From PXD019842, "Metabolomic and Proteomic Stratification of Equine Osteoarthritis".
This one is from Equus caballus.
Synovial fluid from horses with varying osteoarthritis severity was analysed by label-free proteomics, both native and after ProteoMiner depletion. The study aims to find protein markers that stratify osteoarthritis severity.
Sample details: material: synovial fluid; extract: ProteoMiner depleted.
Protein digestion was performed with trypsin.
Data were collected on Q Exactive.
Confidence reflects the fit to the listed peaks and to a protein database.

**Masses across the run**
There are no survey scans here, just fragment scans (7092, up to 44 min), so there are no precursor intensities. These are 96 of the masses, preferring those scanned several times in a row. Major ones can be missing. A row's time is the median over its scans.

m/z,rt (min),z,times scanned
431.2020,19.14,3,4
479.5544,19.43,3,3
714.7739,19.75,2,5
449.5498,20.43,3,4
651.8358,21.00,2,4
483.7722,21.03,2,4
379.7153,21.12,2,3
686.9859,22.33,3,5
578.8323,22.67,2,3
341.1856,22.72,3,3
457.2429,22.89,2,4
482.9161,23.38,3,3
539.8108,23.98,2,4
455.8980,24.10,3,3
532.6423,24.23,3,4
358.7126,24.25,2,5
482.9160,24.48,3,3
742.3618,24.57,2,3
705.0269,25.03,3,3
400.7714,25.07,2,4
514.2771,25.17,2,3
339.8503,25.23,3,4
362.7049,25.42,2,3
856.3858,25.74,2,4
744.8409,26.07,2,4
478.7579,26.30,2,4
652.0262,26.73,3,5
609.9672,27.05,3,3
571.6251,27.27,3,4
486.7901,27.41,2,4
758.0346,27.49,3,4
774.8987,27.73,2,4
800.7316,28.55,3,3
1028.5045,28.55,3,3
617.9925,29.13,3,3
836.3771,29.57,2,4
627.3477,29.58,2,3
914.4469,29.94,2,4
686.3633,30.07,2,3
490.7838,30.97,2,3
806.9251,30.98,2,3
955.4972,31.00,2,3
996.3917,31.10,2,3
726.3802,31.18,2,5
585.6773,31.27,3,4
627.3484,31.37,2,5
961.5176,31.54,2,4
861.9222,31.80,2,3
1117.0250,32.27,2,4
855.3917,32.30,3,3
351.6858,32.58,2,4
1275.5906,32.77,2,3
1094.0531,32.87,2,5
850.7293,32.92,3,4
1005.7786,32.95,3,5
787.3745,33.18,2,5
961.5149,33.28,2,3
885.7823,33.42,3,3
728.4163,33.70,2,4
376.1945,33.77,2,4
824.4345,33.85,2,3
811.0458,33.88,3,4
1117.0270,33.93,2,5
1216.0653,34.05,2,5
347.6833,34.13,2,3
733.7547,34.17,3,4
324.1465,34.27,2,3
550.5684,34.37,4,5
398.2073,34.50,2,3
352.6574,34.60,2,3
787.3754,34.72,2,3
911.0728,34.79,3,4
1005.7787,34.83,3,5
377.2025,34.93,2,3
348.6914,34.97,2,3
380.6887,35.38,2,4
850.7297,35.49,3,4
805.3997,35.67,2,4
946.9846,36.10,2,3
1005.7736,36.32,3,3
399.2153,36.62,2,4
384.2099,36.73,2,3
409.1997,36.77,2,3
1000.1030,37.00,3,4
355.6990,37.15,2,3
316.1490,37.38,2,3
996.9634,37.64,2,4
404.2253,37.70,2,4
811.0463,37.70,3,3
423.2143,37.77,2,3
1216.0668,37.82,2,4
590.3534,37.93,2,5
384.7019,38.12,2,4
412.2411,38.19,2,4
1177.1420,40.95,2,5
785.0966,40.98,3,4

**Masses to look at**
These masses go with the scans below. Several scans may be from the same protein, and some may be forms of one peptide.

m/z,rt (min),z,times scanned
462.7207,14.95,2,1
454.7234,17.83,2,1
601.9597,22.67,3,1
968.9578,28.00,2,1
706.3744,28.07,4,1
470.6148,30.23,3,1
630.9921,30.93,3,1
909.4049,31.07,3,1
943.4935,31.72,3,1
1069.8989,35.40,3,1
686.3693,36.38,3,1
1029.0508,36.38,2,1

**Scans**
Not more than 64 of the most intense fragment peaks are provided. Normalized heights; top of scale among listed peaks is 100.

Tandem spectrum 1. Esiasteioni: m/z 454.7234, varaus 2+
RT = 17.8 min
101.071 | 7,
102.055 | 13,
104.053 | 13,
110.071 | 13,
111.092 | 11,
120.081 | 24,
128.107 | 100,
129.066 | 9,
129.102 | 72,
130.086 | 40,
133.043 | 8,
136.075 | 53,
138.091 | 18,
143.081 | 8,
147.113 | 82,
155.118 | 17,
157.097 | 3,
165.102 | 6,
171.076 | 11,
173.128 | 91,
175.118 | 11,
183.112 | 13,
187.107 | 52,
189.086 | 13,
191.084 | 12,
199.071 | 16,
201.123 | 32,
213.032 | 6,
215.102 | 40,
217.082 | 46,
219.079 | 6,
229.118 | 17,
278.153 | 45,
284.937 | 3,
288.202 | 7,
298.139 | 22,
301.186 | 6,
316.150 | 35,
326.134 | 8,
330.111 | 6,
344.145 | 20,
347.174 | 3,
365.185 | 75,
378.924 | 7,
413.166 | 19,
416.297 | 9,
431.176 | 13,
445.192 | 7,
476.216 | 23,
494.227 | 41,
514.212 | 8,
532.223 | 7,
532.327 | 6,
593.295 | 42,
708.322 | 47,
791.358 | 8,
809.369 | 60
Leading candidate: VTDVESMK, probability 99%
Source protein: Phospholipase B-like (PLBD1, A0A9L0S1D6)
Annotation:
101.071 | 7 ?,
102.055 | 13 imm(E),
104.053 | 13 imm(M),
110.071 | 13 ?,
111.092 | 11 ?,
120.081 | 24 ?,
128.107 | 100 ?,
129.066 | 9 ?,
129.102 | 72 y(1)-H2O,
130.086 | 40 y(1)-NH3,
133.043 | 8 ?,
136.075 | 53 ?,
138.091 | 18 ?,
143.081 | 8 ?,
147.113 | 82 y(1),
155.118 | 17 ?,
157.097 | 3 ?,
165.102 | 6 ?,
171.076 | 11 ?,
173.128 | 91 a(2),
175.118 | 11 ?,
183.112 | 13 b(2)-H2O,
187.107 | 52 internal DV-CO,
189.086 | 13 internal TD-CO,
191.084 | 12 internal SM-CO,
199.071 | 16 internal TD-H2O,
201.123 | 32 b(2),
213.032 | 6 ?,
215.102 | 40 internal DV,
217.082 | 46 internal TD,
219.079 | 6 internal SM,
229.118 | 17 internal VE,
278.153 | 45 y(2),
284.937 | 3 ?,
288.202 | 7 ?,
298.139 | 22 b(3)-H2O,
301.186 | 6 ?,
316.150 | 35 b(3),
326.134 | 8 internal DVE-H2O,
330.111 | 6 ?,
344.145 | 20 internal DVE,
347.174 | 3 y(3)-H2O,
365.185 | 75 y(3),
378.924 | 7 ?,
413.166 | 19 ?,
416.297 | 9 ?,
431.176 | 13 internal DVES,
445.192 | 7 internal TDVE,
476.216 | 23 y(4)-H2O,
494.227 | 41 y(4),
514.212 | 8 ?,
532.223 | 7 ?,
532.327 | 6 ?,
593.295 | 42 y(5),
708.322 | 47 y(6),
791.358 | 8 y(7)-H2O,
809.369 | 60 y(7)

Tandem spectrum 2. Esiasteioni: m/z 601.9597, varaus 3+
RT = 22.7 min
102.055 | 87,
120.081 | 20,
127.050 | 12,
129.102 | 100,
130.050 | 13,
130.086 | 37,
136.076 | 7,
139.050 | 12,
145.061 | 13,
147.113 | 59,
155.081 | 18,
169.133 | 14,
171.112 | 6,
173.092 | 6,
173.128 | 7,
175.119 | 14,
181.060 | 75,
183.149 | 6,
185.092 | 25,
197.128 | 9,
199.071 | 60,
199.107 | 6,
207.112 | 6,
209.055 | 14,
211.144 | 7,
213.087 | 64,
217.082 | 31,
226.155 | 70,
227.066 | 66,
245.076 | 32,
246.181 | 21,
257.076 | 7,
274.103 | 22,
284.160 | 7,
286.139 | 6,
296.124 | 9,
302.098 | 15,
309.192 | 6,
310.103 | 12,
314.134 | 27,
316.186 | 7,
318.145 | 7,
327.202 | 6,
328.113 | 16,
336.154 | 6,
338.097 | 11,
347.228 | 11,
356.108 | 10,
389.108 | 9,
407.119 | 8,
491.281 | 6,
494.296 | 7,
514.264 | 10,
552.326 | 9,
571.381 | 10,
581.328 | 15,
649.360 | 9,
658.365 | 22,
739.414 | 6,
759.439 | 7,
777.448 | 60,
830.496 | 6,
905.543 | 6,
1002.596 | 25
Leading candidate: EDEDPDTPKPVSFTVK, probability 99%
Source protein: Uncharacterized protein (A0A9L0TAT0)
Annotation:
102.055 | 87 a(1),
120.081 | 20 imm(F),
127.050 | 12 ?,
129.102 | 100 y(1)-H2O,
130.050 | 13 ?,
130.086 | 37 y(1)-NH3,
136.076 | 7 ?,
139.050 | 12 ?,
145.061 | 13 ?,
147.113 | 59 y(1),
155.081 | 18 ?,
169.133 | 14 internal PV-CO,
171.112 | 6 internal TP-CO,
173.092 | 6 ?,
173.128 | 7 ?,
175.119 | 14 ?,
181.060 | 75 ?,
183.149 | 6 ?,
185.092 | 25 internal DP-CO,
197.128 | 9 internal PV,
199.071 | 60 ?,
199.107 | 6 internal TP,
207.112 | 6 ?,
209.055 | 14 ?,
211.144 | 7 ?,
213.087 | 64 internal DP,
217.082 | 31 a(2),
226.155 | 70 internal PK,
227.066 | 66 b(2)-H2O,
245.076 | 32 b(2),
246.181 | 21 y(2),
257.076 | 7 ?,
274.103 | 22 ?,
284.160 | 7 internal PVS,
286.139 | 6 ?,
296.124 | 9 internal PDT-H2O,
302.098 | 15 ?,
309.192 | 6 internal TPK-H2O,
310.103 | 12 ?,
314.134 | 27 internal PDT,
316.186 | 7 ?,
318.145 | 7 internal SFT-H2O,
327.202 | 6 internal TPK,
328.113 | 16 internal DPD,
336.154 | 6 internal SFT,
338.097 | 11 ?,
347.228 | 11 y(3),
356.108 | 10 b(3)-H2O,
389.108 | 9 ?,
407.119 | 8 ?,
491.281 | 6 ?,
494.296 | 7 y(4),
514.264 | 10 ?,
552.326 | 9 y(10)++,
571.381 | 10 ?,
581.328 | 15 y(5),
649.360 | 9 y(12)-H2O++,
658.365 | 22 y(12)++,
739.414 | 6 ?,
759.439 | 7 y(7)-H2O,
777.448 | 60 y(7),
830.496 | 6 ?,
905.543 | 6 y(8),
1002.596 | 25 y(9)

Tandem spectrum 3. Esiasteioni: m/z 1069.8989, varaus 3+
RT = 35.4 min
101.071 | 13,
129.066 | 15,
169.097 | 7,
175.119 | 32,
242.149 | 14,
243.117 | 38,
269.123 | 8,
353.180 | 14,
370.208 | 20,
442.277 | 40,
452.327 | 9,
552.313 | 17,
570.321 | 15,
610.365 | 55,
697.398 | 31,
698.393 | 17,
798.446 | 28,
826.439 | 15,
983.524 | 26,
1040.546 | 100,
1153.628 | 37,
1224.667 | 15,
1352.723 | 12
Leading candidate: VTGAQLQQIQASLLGSMEQALGGQTSPAPAVR, probability 90%
Source protein: Hexokinase-3 (HK3, F6Z3G9)
Annotation:
101.071 | 13 imm(Q),
129.066 | 15 internal GA,
169.097 | 7 internal PA,
175.119 | 32 y(1),
242.149 | 14 internal QL,
243.117 | 38 ?,
269.123 | 8 ?,
353.180 | 14 internal SPAP,
370.208 | 20 internal QLQ,
442.277 | 40 y(4),
452.327 | 9 ?,
552.313 | 17 b(6)-H2O,
570.321 | 15 b(6),
610.365 | 55 y(6),
697.398 | 31 y(7),
698.393 | 17 ?,
798.446 | 28 y(8),
826.439 | 15 b(8),
983.524 | 26 y(10),
1040.546 | 100 y(11),
1153.628 | 37 y(12),
1224.667 | 15 y(13),
1352.723 | 12 y(14)

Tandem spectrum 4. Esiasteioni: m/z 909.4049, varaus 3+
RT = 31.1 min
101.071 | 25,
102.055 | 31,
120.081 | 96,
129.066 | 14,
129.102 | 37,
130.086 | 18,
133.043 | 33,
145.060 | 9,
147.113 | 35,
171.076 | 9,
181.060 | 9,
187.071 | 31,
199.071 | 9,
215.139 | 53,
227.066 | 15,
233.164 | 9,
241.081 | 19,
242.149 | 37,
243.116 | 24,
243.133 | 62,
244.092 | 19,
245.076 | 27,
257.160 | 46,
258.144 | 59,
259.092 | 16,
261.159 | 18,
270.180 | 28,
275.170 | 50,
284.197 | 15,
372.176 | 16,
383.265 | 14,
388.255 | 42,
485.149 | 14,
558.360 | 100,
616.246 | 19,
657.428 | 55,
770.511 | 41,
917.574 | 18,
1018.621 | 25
Leading candidate: LEEEDEDQDDGESGC(cam)TFLVGLIQK, probability 90%
Source protein: Calpain-2 catalytic subunit (CAPN2, F6PGW8)
Annotation:
101.071 | 25 imm(Q),
102.055 | 31 imm(E),
120.081 | 96 imm(F),
129.066 | 14 ?,
129.102 | 37 y(1)-H2O,
130.086 | 18 y(1)-NH3,
133.043 | 33 imm(C(cam)),
145.060 | 9 internal SG,
147.113 | 35 y(1),
171.076 | 9 ?,
181.060 | 9 ?,
187.071 | 31 internal GE,
199.071 | 9 ?,
215.139 | 53 a(2),
227.066 | 15 internal ED-H2O,
233.164 | 9 internal FL-CO,
241.081 | 19 internal EE-H2O,
242.149 | 37 internal IQ,
243.116 | 24 ?,
243.133 | 62 b(2),
244.092 | 19 internal DQ,
245.076 | 27 internal ED,
257.160 | 46 y(2)-H2O,
258.144 | 59 y(2)-NH3,
259.092 | 16 internal EE,
261.159 | 18 internal FL,
270.180 | 28 internal LVG,
275.170 | 50 y(2),
284.197 | 15 internal GLI,
372.176 | 16 b(3),
383.265 | 14 internal LVGL,
388.255 | 42 y(3),
485.149 | 14 ?,
558.360 | 100 y(5),
616.246 | 19 b(5),
657.428 | 55 y(6),
770.511 | 41 y(7),
917.574 | 18 y(8),
1018.621 | 25 y(9)

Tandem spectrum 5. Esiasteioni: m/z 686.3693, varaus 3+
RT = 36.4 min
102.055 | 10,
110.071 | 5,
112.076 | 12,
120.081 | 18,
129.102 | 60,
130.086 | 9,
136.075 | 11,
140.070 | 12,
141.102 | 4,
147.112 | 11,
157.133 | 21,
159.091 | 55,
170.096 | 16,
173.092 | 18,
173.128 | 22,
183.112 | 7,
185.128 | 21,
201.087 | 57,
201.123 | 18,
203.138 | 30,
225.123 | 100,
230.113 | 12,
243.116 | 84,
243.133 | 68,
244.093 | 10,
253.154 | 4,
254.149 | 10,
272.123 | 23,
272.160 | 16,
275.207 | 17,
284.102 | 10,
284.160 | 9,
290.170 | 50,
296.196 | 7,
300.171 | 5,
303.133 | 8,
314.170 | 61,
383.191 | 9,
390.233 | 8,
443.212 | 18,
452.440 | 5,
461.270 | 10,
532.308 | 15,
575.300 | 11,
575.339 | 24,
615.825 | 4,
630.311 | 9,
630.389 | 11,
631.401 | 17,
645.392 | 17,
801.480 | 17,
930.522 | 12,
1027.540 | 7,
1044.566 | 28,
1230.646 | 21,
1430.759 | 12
Leading candidate: (ac)-SLAEAISLWNEGVLAADKK, probability 99%
Source protein: Neutrophil cytosol factor 2 (NCF2, F6T8Y6)
Annotation:
102.055 | 10 a(1),
110.071 | 5 ?,
112.076 | 12 ?,
120.081 | 18 ?,
129.102 | 60 y(1)-H2O,
130.086 | 9 y(1)-NH3,
136.075 | 11 ?,
140.070 | 12 ?,
141.102 | 4 ?,
147.112 | 11 y(1),
157.133 | 21 internal LA-CO,
159.091 | 55 imm(W),
170.096 | 16 ?,
173.092 | 18 internal AE-CO,
173.128 | 22 internal IS-CO,
183.112 | 7 internal IS-H2O,
185.128 | 21 internal LA,
201.087 | 57 internal AE,
201.123 | 18 internal IS,
203.138 | 30 ?,
225.123 | 100 b(2)-H2O,
230.113 | 12 ?,
243.116 | 84 ?,
243.133 | 68 b(2),
244.093 | 10 internal NE,
253.154 | 4 ?,
254.149 | 10 internal AIS-H2O,
272.123 | 23 internal AEA,
272.160 | 16 internal AIS,
275.207 | 17 y(2),
284.102 | 10 ?,
284.160 | 9 ?,
290.170 | 50 ?,
296.196 | 7 ?,
300.171 | 5 internal LW,
303.133 | 8 ?,
314.170 | 61 b(3),
383.191 | 9 ?,
390.233 | 8 y(3),
443.212 | 18 b(4),
452.440 | 5 ?,
461.270 | 10 y(4),
532.308 | 15 y(5),
575.300 | 11 ?,
575.339 | 24 ?,
615.825 | 4 y(11)++,
630.311 | 9 ?,
630.389 | 11 ?,
631.401 | 17 ?,
645.392 | 17 y(6),
801.480 | 17 y(8),
930.522 | 12 y(9),
1027.540 | 7 y(10)-NH3,
1044.566 | 28 y(10),
1230.646 | 21 y(11),
1430.759 | 12 y(13)

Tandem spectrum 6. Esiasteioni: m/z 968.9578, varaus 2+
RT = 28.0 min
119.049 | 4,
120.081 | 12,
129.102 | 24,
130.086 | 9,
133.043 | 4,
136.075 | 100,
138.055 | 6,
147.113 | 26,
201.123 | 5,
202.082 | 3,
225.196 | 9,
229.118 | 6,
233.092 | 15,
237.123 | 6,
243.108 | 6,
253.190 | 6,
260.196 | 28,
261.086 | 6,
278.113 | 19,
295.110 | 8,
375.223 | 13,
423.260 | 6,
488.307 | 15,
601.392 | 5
Leading candidate: YNSGTYNNQYMILDLK, probability 90%
Source protein: Phospholipase B-like (PLBD1, A0A9L0S1D6)
Annotation:
119.049 | 4 ?,
120.081 | 12 ?,
129.102 | 24 y(1)-H2O,
130.086 | 9 y(1)-NH3,
133.043 | 4 ?,
136.075 | 100 imm(Y),
138.055 | 6 ?,
147.113 | 26 y(1),
201.123 | 5 internal LD-CO,
202.082 | 3 internal NS,
225.196 | 9 ?,
229.118 | 6 internal LD,
233.092 | 15 ?,
237.123 | 6 ?,
243.108 | 6 internal NQ,
253.190 | 6 ?,
260.196 | 28 y(2),
261.086 | 6 b(2)-NH3,
278.113 | 19 b(2),
295.110 | 8 internal YM,
375.223 | 13 y(3),
423.260 | 6 ?,
488.307 | 15 y(4),
601.392 | 5 y(5)

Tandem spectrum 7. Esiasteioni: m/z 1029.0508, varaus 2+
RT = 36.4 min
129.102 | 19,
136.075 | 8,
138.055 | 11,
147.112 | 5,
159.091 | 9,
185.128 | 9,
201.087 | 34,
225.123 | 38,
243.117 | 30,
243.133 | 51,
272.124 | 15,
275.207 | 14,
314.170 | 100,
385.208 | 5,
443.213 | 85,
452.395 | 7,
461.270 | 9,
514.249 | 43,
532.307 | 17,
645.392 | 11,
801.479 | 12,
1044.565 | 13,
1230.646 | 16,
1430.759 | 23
Same neutral mass as scan 5, at another charge and at about the same time. Recurring here: that scan's y(2), y(4), y(5), y(6), y(8), y(10), y(11) and y(13).
Leading candidate: (ac)-SLAEAISLWNEGVLAADKK, probability 99%
Source protein: Neutrophil cytosol factor 2 (NCF2, F6T8Y6)
Annotation:
129.102 | 19 y(1)-H2O,
136.075 | 8 ?,
138.055 | 11 ?,
147.112 | 5 y(1),
159.091 | 9 imm(W),
185.128 | 9 internal LA,
201.087 | 34 internal AE,
225.123 | 38 b(2)-H2O,
243.117 | 30 ?,
243.133 | 51 b(2),
272.124 | 15 internal AEA,
275.207 | 14 y(2),
314.170 | 100 b(3),
385.208 | 5 internal LAEA,
443.213 | 85 b(4),
452.395 | 7 ?,
461.270 | 9 y(4),
514.249 | 43 b(5),
532.307 | 17 y(5),
645.392 | 11 y(6),
801.479 | 12 y(8),
1044.565 | 13 y(10),
1230.646 | 16 y(11),
1430.759 | 23 y(13)

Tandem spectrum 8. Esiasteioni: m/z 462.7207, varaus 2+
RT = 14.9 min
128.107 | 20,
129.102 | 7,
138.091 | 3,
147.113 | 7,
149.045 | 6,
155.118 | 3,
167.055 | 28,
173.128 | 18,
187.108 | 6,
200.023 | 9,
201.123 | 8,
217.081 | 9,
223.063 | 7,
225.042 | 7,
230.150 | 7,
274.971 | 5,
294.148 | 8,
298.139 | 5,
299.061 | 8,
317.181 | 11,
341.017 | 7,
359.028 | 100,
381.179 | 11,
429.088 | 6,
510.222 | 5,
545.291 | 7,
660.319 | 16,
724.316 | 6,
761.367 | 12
Against scan 1, the neutral mass is about 15.99 Da heavier. The peaks in common include that scan's b(2) and y(1). Shifted by that mass: that scan's y(2) to 294.148, y(3) to 381.179, y(4) to 510.222, y(6) to 724.316.
Leading candidate: VTDVESM(ox)K, probability 99%
Source protein: Phospholipase B-like (PLBD1, A0A9L0S1D6)
Annotation:
128.107 | 20 ?,
129.102 | 7 y(1)-H2O,
138.091 | 3 ?,
147.113 | 7 y(1),
149.045 | 6 ?,
155.118 | 3 ?,
167.055 | 28 ?,
173.128 | 18 a(2),
187.108 | 6 ?,
200.023 | 9 ?,
201.123 | 8 b(2),
217.081 | 9 ?,
223.063 | 7 ?,
225.042 | 7 ?,
230.150 | 7 y(2)-CH4SO,
274.971 | 5 ?,
294.148 | 8 y(2),
298.139 | 5 b(3)-H2O,
299.061 | 8 ?,
317.181 | 11 y(3)-CH4SO,
341.017 | 7 ?,
359.028 | 100 ?,
381.179 | 11 y(3),
429.088 | 6 ?,
510.222 | 5 y(4),
545.291 | 7 y(5)-CH4SO,
660.319 | 16 y(6)-CH4SO,
724.316 | 6 y(6),
761.367 | 12 y(7)-CH4SO

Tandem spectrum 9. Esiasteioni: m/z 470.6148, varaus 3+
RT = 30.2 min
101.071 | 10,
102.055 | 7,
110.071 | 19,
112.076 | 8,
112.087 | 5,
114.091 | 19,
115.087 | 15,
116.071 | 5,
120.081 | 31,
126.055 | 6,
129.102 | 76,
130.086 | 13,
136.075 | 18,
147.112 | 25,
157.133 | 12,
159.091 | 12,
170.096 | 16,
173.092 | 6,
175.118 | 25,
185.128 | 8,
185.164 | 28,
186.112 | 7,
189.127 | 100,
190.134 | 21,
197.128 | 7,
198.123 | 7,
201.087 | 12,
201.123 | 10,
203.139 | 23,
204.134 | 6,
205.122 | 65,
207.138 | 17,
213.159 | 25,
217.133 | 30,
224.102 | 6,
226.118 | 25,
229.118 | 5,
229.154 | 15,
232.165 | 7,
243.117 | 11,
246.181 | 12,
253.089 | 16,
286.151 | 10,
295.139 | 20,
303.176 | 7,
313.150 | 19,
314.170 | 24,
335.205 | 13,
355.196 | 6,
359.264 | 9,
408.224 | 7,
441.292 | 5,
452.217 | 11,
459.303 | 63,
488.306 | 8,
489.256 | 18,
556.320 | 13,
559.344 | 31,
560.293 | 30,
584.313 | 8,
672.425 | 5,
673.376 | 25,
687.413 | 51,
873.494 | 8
Leading candidate: LVVPQSLLAWQR, probability 99%
Source protein: Phospholipase B-like (PLBD1, A0A9L0S1D6)
Annotation:
101.071 | 10 imm(Q),
102.055 | 7 ?,
110.071 | 19 ?,
112.076 | 8 ?,
112.087 | 5 imm(R-NH3),
114.091 | 19 ?,
115.087 | 15 ?,
116.071 | 5 ?,
120.081 | 31 ?,
126.055 | 6 ?,
129.102 | 76 ?,
130.086 | 13 ?,
136.075 | 18 ?,
147.112 | 25 ?,
157.133 | 12 ?,
159.091 | 12 imm(W),
170.096 | 16 ?,
173.092 | 6 ?,
175.118 | 25 y(1),
185.128 | 8 ?,
185.164 | 28 a(2),
186.112 | 7 ?,
189.127 | 100 ?,
190.134 | 21 ?,
197.128 | 7 ?,
198.123 | 7 ?,
201.087 | 12 ?,
201.123 | 10 ?,
203.139 | 23 ?,
204.134 | 6 ?,
205.122 | 65 ?,
207.138 | 17 ?,
213.159 | 25 b(2),
217.133 | 30 ?,
224.102 | 6 ?,
226.118 | 25 ?,
229.118 | 5 ?,
229.154 | 15 ?,
232.165 | 7 ?,
243.117 | 11 ?,
246.181 | 12 ?,
253.089 | 16 ?,
286.151 | 10 y(2)-NH3,
295.139 | 20 ?,
303.176 | 7 y(2),
313.150 | 19 ?,
314.170 | 24 ?,
335.205 | 13 ?,
355.196 | 6 ?,
359.264 | 9 ?,
408.224 | 7 ?,
441.292 | 5 ?,
452.217 | 11 ?,
459.303 | 63 ?,
488.306 | 8 ?,
489.256 | 18 y(3),
556.320 | 13 ?,
559.344 | 31 ?,
560.293 | 30 y(4),
584.313 | 8 ?,
672.425 | 5 ?,
673.376 | 25 y(5),
687.413 | 51 ?,
873.494 | 8 y(7)

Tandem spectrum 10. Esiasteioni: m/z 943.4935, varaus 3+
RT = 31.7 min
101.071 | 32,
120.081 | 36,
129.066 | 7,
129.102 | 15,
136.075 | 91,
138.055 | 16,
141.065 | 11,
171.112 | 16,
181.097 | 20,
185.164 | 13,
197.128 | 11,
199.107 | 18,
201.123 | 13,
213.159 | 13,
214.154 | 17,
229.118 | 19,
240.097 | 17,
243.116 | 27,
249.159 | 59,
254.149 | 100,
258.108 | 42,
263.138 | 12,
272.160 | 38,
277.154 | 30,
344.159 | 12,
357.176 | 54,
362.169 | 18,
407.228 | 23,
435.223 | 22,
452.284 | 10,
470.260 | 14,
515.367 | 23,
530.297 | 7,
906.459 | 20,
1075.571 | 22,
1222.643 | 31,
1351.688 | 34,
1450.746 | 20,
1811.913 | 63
Leading candidate: GTLYIVEQIPTYVEFSEQTDVLRK, probability 90%
Source protein: Phospholipase B-like (PLBD1, A0A9L0S1D6)
Annotation:
101.071 | 32 imm(Q),
120.081 | 36 imm(F),
129.066 | 7 ?,
129.102 | 15 y(1)-H2O,
136.075 | 91 imm(Y),
138.055 | 16 ?,
141.065 | 11 b(2)-H2O,
171.112 | 16 internal PT-CO,
181.097 | 20 internal PT-H2O,
185.164 | 13 internal IV-CO,
197.128 | 11 ?,
199.107 | 18 internal PT,
201.123 | 13 internal VE-CO,
213.159 | 13 internal IV,
214.154 | 17 ?,
229.118 | 19 internal VE,
240.097 | 17 internal EQ-H2O,
243.116 | 27 ?,
249.159 | 59 internal LY-CO,
254.149 | 100 b(3)-H2O,
258.108 | 42 internal EQ,
263.138 | 12 internal YV,
272.160 | 38 b(3),
277.154 | 30 internal LY,
344.159 | 12 internal PTY-H2O,
357.176 | 54 internal VEQ,
362.169 | 18 internal PTY,
407.228 | 23 a(4),
435.223 | 22 b(4),
452.284 | 10 ?,
470.260 | 14 internal IVEQ,
515.367 | 23 y(4),
530.297 | 7 b(5)-H2O,
906.459 | 20 y(15)++,
1075.571 | 22 y(9),
1222.643 | 31 y(10),
1351.688 | 34 y(11),
1450.746 | 20 y(12),
1811.913 | 63 y(15)

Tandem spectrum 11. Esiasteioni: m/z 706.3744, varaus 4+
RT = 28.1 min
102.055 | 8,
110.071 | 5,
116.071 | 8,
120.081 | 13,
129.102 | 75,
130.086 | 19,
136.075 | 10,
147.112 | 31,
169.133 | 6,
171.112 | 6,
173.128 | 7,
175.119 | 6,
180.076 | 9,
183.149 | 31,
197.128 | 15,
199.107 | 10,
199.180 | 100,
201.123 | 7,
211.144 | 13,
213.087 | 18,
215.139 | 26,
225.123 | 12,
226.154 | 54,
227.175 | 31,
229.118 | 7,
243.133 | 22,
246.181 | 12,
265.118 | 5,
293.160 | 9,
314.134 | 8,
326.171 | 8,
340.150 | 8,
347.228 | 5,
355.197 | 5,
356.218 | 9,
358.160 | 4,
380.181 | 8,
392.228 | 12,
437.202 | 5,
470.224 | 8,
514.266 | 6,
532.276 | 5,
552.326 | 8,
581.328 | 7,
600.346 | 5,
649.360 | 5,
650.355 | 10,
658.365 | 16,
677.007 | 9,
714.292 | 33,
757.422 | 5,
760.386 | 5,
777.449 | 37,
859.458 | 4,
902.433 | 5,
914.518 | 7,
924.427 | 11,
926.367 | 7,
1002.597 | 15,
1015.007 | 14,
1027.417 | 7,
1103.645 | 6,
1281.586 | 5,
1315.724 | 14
Against scan 2, this peptide measures about 1018.61 Da heavier. Shared peaks include scan 2's y(1), y(2), y(3), y(5), y(7), y(9), y(10)++ and y(12)++.
Leading candidate: LLELDPLPKEDEDPDTPKPVSFTVK, probability 99%
Source protein: Uncharacterized protein (A0A9L0TAT0)
Annotation:
102.055 | 8 imm(E),
110.071 | 5 ?,
116.071 | 8 ?,
120.081 | 13 imm(F),
129.102 | 75 y(1)-H2O,
130.086 | 19 y(1)-NH3,
136.075 | 10 ?,
147.112 | 31 y(1),
169.133 | 6 ?,
171.112 | 6 ?,
173.128 | 7 ?,
175.119 | 6 ?,
180.076 | 9 ?,
183.149 | 31 ?,
197.128 | 15 ?,
199.107 | 10 ?,
199.180 | 100 a(2),
201.123 | 7 ?,
211.144 | 13 ?,
213.087 | 18 ?,
215.139 | 26 ?,
225.123 | 12 ?,
226.154 | 54 ?,
227.175 | 31 b(2),
229.118 | 7 ?,
243.133 | 22 ?,
246.181 | 12 y(2),
265.118 | 5 ?,
293.160 | 9 ?,
314.134 | 8 internal PDT,
326.171 | 8 internal LDP,
340.150 | 8 internal ELD-H2O,
347.228 | 5 y(3),
355.197 | 5 internal PKE,
356.218 | 9 b(3),
358.160 | 4 internal ELD,
380.181 | 8 ?,
392.228 | 12 ?,
437.202 | 5 ?,
470.224 | 8 internal PKED,
514.266 | 6 ?,
532.276 | 5 internal PVSFT,
552.326 | 8 y(10)++,
581.328 | 7 y(5),
600.346 | 5 ?,
649.360 | 5 y(12)-H2O++,
650.355 | 10 ?,
658.365 | 16 y(12)++,
677.007 | 9 y(18)+++,
714.292 | 33 internal PKEDED,
757.422 | 5 ?,
760.386 | 5 ?,
777.449 | 37 y(7),
859.458 | 4 ?,
902.433 | 5 y(16)++,
914.518 | 7 ?,
924.427 | 11 ?,
926.367 | 7 ?,
1002.597 | 15 y(9),
1015.007 | 14 y(18)++,
1027.417 | 7 ?,
1103.645 | 6 y(10),
1281.586 | 5 ?,
1315.724 | 14 y(12)

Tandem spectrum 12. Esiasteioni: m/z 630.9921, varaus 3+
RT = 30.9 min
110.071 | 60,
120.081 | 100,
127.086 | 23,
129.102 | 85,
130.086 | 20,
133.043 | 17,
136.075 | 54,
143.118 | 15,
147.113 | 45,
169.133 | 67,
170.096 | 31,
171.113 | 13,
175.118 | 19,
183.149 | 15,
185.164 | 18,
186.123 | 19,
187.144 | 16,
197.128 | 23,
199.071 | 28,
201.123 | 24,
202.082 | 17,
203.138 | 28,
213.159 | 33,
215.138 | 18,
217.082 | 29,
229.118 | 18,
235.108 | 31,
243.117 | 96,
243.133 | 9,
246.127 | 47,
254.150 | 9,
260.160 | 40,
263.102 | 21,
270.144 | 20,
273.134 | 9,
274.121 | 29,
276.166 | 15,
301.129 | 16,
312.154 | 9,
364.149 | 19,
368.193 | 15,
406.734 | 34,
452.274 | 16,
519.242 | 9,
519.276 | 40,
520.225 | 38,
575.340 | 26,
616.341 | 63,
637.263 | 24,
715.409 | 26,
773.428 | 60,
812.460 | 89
Leading candidate: C(cam)LSEFLDTLPVGNQGLK, probability 90%
Source protein: Hexokinase-3 (HK3, F6Z3G9)
Annotation:
110.071 | 60 ?,
120.081 | 100 imm(F),
127.086 | 23 ?,
129.102 | 85 y(1)-H2O,
130.086 | 20 y(1)-NH3,
133.043 | 17 a(1),
136.075 | 54 ?,
143.118 | 15 ?,
147.113 | 45 y(1),
169.133 | 67 ?,
170.096 | 31 ?,
171.113 | 13 ?,
175.118 | 19 ?,
183.149 | 15 ?,
185.164 | 18 ?,
186.123 | 19 ?,
187.144 | 16 ?,
197.128 | 23 ?,
199.071 | 28 ?,
201.123 | 24 ?,
202.082 | 17 ?,
203.138 | 28 ?,
213.159 | 33 ?,
215.138 | 18 ?,
217.082 | 29 ?,
229.118 | 18 ?,
235.108 | 31 ?,
243.117 | 96 ?,
243.133 | 9 ?,
246.127 | 47 a(2),
254.150 | 9 internal PVG,
260.160 | 40 ?,
263.102 | 21 ?,
270.144 | 20 ?,
273.134 | 9 ?,
274.121 | 29 b(2),
276.166 | 15 ?,
301.129 | 16 ?,
312.154 | 9 ?,
364.149 | 19 internal SEF,
368.193 | 15 internal PVGN,
406.734 | 34 y(8)++,
452.274 | 16 ?,
519.242 | 9 ?,
519.276 | 40 ?,
520.225 | 38 ?,
575.340 | 26 ?,
616.341 | 63 y(6),
637.263 | 24 b(5),
715.409 | 26 y(7),
773.428 | 60 ?,
812.460 | 89 y(8)

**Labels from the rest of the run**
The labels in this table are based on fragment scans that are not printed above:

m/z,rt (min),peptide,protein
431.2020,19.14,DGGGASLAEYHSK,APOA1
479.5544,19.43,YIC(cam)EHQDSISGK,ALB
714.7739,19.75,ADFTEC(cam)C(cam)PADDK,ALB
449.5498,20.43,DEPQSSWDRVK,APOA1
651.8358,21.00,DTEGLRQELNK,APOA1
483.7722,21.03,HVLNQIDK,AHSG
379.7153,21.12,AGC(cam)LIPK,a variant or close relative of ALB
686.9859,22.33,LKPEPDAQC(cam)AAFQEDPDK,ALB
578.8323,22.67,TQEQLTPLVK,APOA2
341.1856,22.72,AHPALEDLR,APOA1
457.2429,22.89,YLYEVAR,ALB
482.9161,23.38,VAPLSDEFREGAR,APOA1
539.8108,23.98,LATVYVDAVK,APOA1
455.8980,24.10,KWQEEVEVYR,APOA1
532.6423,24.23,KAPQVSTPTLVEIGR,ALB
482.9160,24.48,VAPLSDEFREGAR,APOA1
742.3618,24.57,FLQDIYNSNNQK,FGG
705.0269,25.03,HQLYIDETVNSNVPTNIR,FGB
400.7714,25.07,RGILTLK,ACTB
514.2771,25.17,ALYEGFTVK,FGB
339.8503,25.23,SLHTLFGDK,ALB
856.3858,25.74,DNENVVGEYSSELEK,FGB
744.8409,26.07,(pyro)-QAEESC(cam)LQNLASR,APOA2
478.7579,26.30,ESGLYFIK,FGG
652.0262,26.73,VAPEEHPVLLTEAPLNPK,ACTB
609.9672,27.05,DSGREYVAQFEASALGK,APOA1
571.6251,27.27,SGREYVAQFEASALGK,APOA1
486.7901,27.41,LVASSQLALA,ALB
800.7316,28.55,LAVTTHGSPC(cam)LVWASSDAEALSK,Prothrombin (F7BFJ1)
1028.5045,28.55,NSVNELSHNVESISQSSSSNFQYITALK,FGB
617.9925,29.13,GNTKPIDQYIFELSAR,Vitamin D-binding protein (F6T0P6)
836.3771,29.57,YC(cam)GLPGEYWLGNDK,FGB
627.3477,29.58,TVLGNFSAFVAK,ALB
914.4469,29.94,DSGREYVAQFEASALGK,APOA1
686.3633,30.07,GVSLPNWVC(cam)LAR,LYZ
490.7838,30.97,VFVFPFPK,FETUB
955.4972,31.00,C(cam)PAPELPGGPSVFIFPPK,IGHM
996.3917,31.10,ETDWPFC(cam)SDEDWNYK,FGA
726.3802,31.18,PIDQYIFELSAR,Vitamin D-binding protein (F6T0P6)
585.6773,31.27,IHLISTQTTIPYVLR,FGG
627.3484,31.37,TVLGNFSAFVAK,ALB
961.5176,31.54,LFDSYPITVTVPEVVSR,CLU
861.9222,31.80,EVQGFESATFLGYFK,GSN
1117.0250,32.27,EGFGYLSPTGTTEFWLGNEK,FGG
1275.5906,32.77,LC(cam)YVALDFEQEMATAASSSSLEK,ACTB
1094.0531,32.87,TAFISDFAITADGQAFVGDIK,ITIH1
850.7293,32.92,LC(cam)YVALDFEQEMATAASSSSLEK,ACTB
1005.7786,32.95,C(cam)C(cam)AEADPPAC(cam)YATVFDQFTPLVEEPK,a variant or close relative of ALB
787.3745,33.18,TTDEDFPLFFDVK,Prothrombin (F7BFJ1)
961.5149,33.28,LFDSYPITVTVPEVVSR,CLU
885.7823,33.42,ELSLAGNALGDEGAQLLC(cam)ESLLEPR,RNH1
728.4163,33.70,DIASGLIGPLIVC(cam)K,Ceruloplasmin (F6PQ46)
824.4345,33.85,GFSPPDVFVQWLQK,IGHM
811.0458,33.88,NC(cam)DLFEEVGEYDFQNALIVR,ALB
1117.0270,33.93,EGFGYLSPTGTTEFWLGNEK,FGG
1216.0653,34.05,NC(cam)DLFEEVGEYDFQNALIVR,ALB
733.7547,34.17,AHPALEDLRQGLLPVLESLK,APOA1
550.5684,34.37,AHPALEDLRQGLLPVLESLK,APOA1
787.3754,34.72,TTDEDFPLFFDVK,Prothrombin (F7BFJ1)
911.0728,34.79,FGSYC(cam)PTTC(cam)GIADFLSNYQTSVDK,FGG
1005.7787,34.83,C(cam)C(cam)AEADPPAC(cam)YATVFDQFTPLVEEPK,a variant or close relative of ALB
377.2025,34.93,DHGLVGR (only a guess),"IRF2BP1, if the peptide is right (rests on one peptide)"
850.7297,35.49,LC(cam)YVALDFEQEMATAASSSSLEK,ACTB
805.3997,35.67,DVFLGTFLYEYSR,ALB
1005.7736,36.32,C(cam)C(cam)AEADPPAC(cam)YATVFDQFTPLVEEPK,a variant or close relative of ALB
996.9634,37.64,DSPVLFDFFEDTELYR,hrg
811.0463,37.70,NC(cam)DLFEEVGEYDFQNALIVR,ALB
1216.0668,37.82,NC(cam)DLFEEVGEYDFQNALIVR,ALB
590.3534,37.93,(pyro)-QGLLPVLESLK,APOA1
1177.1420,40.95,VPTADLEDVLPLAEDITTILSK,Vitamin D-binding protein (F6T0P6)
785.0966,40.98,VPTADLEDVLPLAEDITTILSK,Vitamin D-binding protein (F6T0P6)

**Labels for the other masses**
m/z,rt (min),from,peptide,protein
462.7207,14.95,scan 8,VTDVESM(ox)K,PLBD1
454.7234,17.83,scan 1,VTDVESMK,PLBD1
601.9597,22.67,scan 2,EDEDPDTPKPVSFTVK,Uncharacterized protein (A0A9L0TAT0)
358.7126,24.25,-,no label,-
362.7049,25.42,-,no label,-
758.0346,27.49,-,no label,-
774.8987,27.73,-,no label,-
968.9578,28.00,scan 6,YNSGTYNNQYMILDLK,PLBD1
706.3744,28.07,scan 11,LLELDPLPKEDEDPDTPKPVSFTVK,Uncharacterized protein (A0A9L0TAT0)
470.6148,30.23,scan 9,LVVPQSLLAWQR,PLBD1
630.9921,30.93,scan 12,C(cam)LSEFLDTLPVGNQGLK,HK3
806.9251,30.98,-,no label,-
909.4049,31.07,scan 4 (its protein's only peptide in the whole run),LEEEDEDQDDGESGC(cam)TFLVGLIQK,CAPN2 (rests on one peptide)
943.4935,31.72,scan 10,GTLYIVEQIPTYVEFSEQTDVLRK,PLBD1
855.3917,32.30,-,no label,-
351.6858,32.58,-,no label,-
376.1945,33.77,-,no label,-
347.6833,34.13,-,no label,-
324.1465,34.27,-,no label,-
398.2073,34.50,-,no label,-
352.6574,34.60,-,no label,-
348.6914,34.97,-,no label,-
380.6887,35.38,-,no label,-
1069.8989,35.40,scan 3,VTGAQLQQIQASLLGSMEQALGGQTSPAPAVR,HK3
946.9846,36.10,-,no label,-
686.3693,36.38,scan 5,(ac)-SLAEAISLWNEGVLAADKK,NCF2
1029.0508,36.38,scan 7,(ac)-SLAEAISLWNEGVLAADKK,NCF2
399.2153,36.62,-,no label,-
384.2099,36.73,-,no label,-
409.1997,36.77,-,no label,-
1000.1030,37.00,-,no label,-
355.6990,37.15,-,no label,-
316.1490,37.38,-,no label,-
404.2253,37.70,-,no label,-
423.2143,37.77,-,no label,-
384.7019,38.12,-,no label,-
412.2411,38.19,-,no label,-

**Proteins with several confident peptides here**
- Scans 1, 6, 8, 9 and 10: 4 peptides of Phospholipase B-like (PLBD1, A0A9L0S1D6). These scans cover residues 315-326, 347-362, 373-396 and 445-452 of its 557 residues.
- Scans 2 and 11: 2 peptides of Uncharacterized protein (A0A9L0TAT0). These scans cover residues 110-134 of its 210 residues.
- Scans 3 and 12: 2 peptides of Hexokinase-3 (HK3, F6Z3G9). These scans cover residues 42-73 and 146-162 of its 924 residues.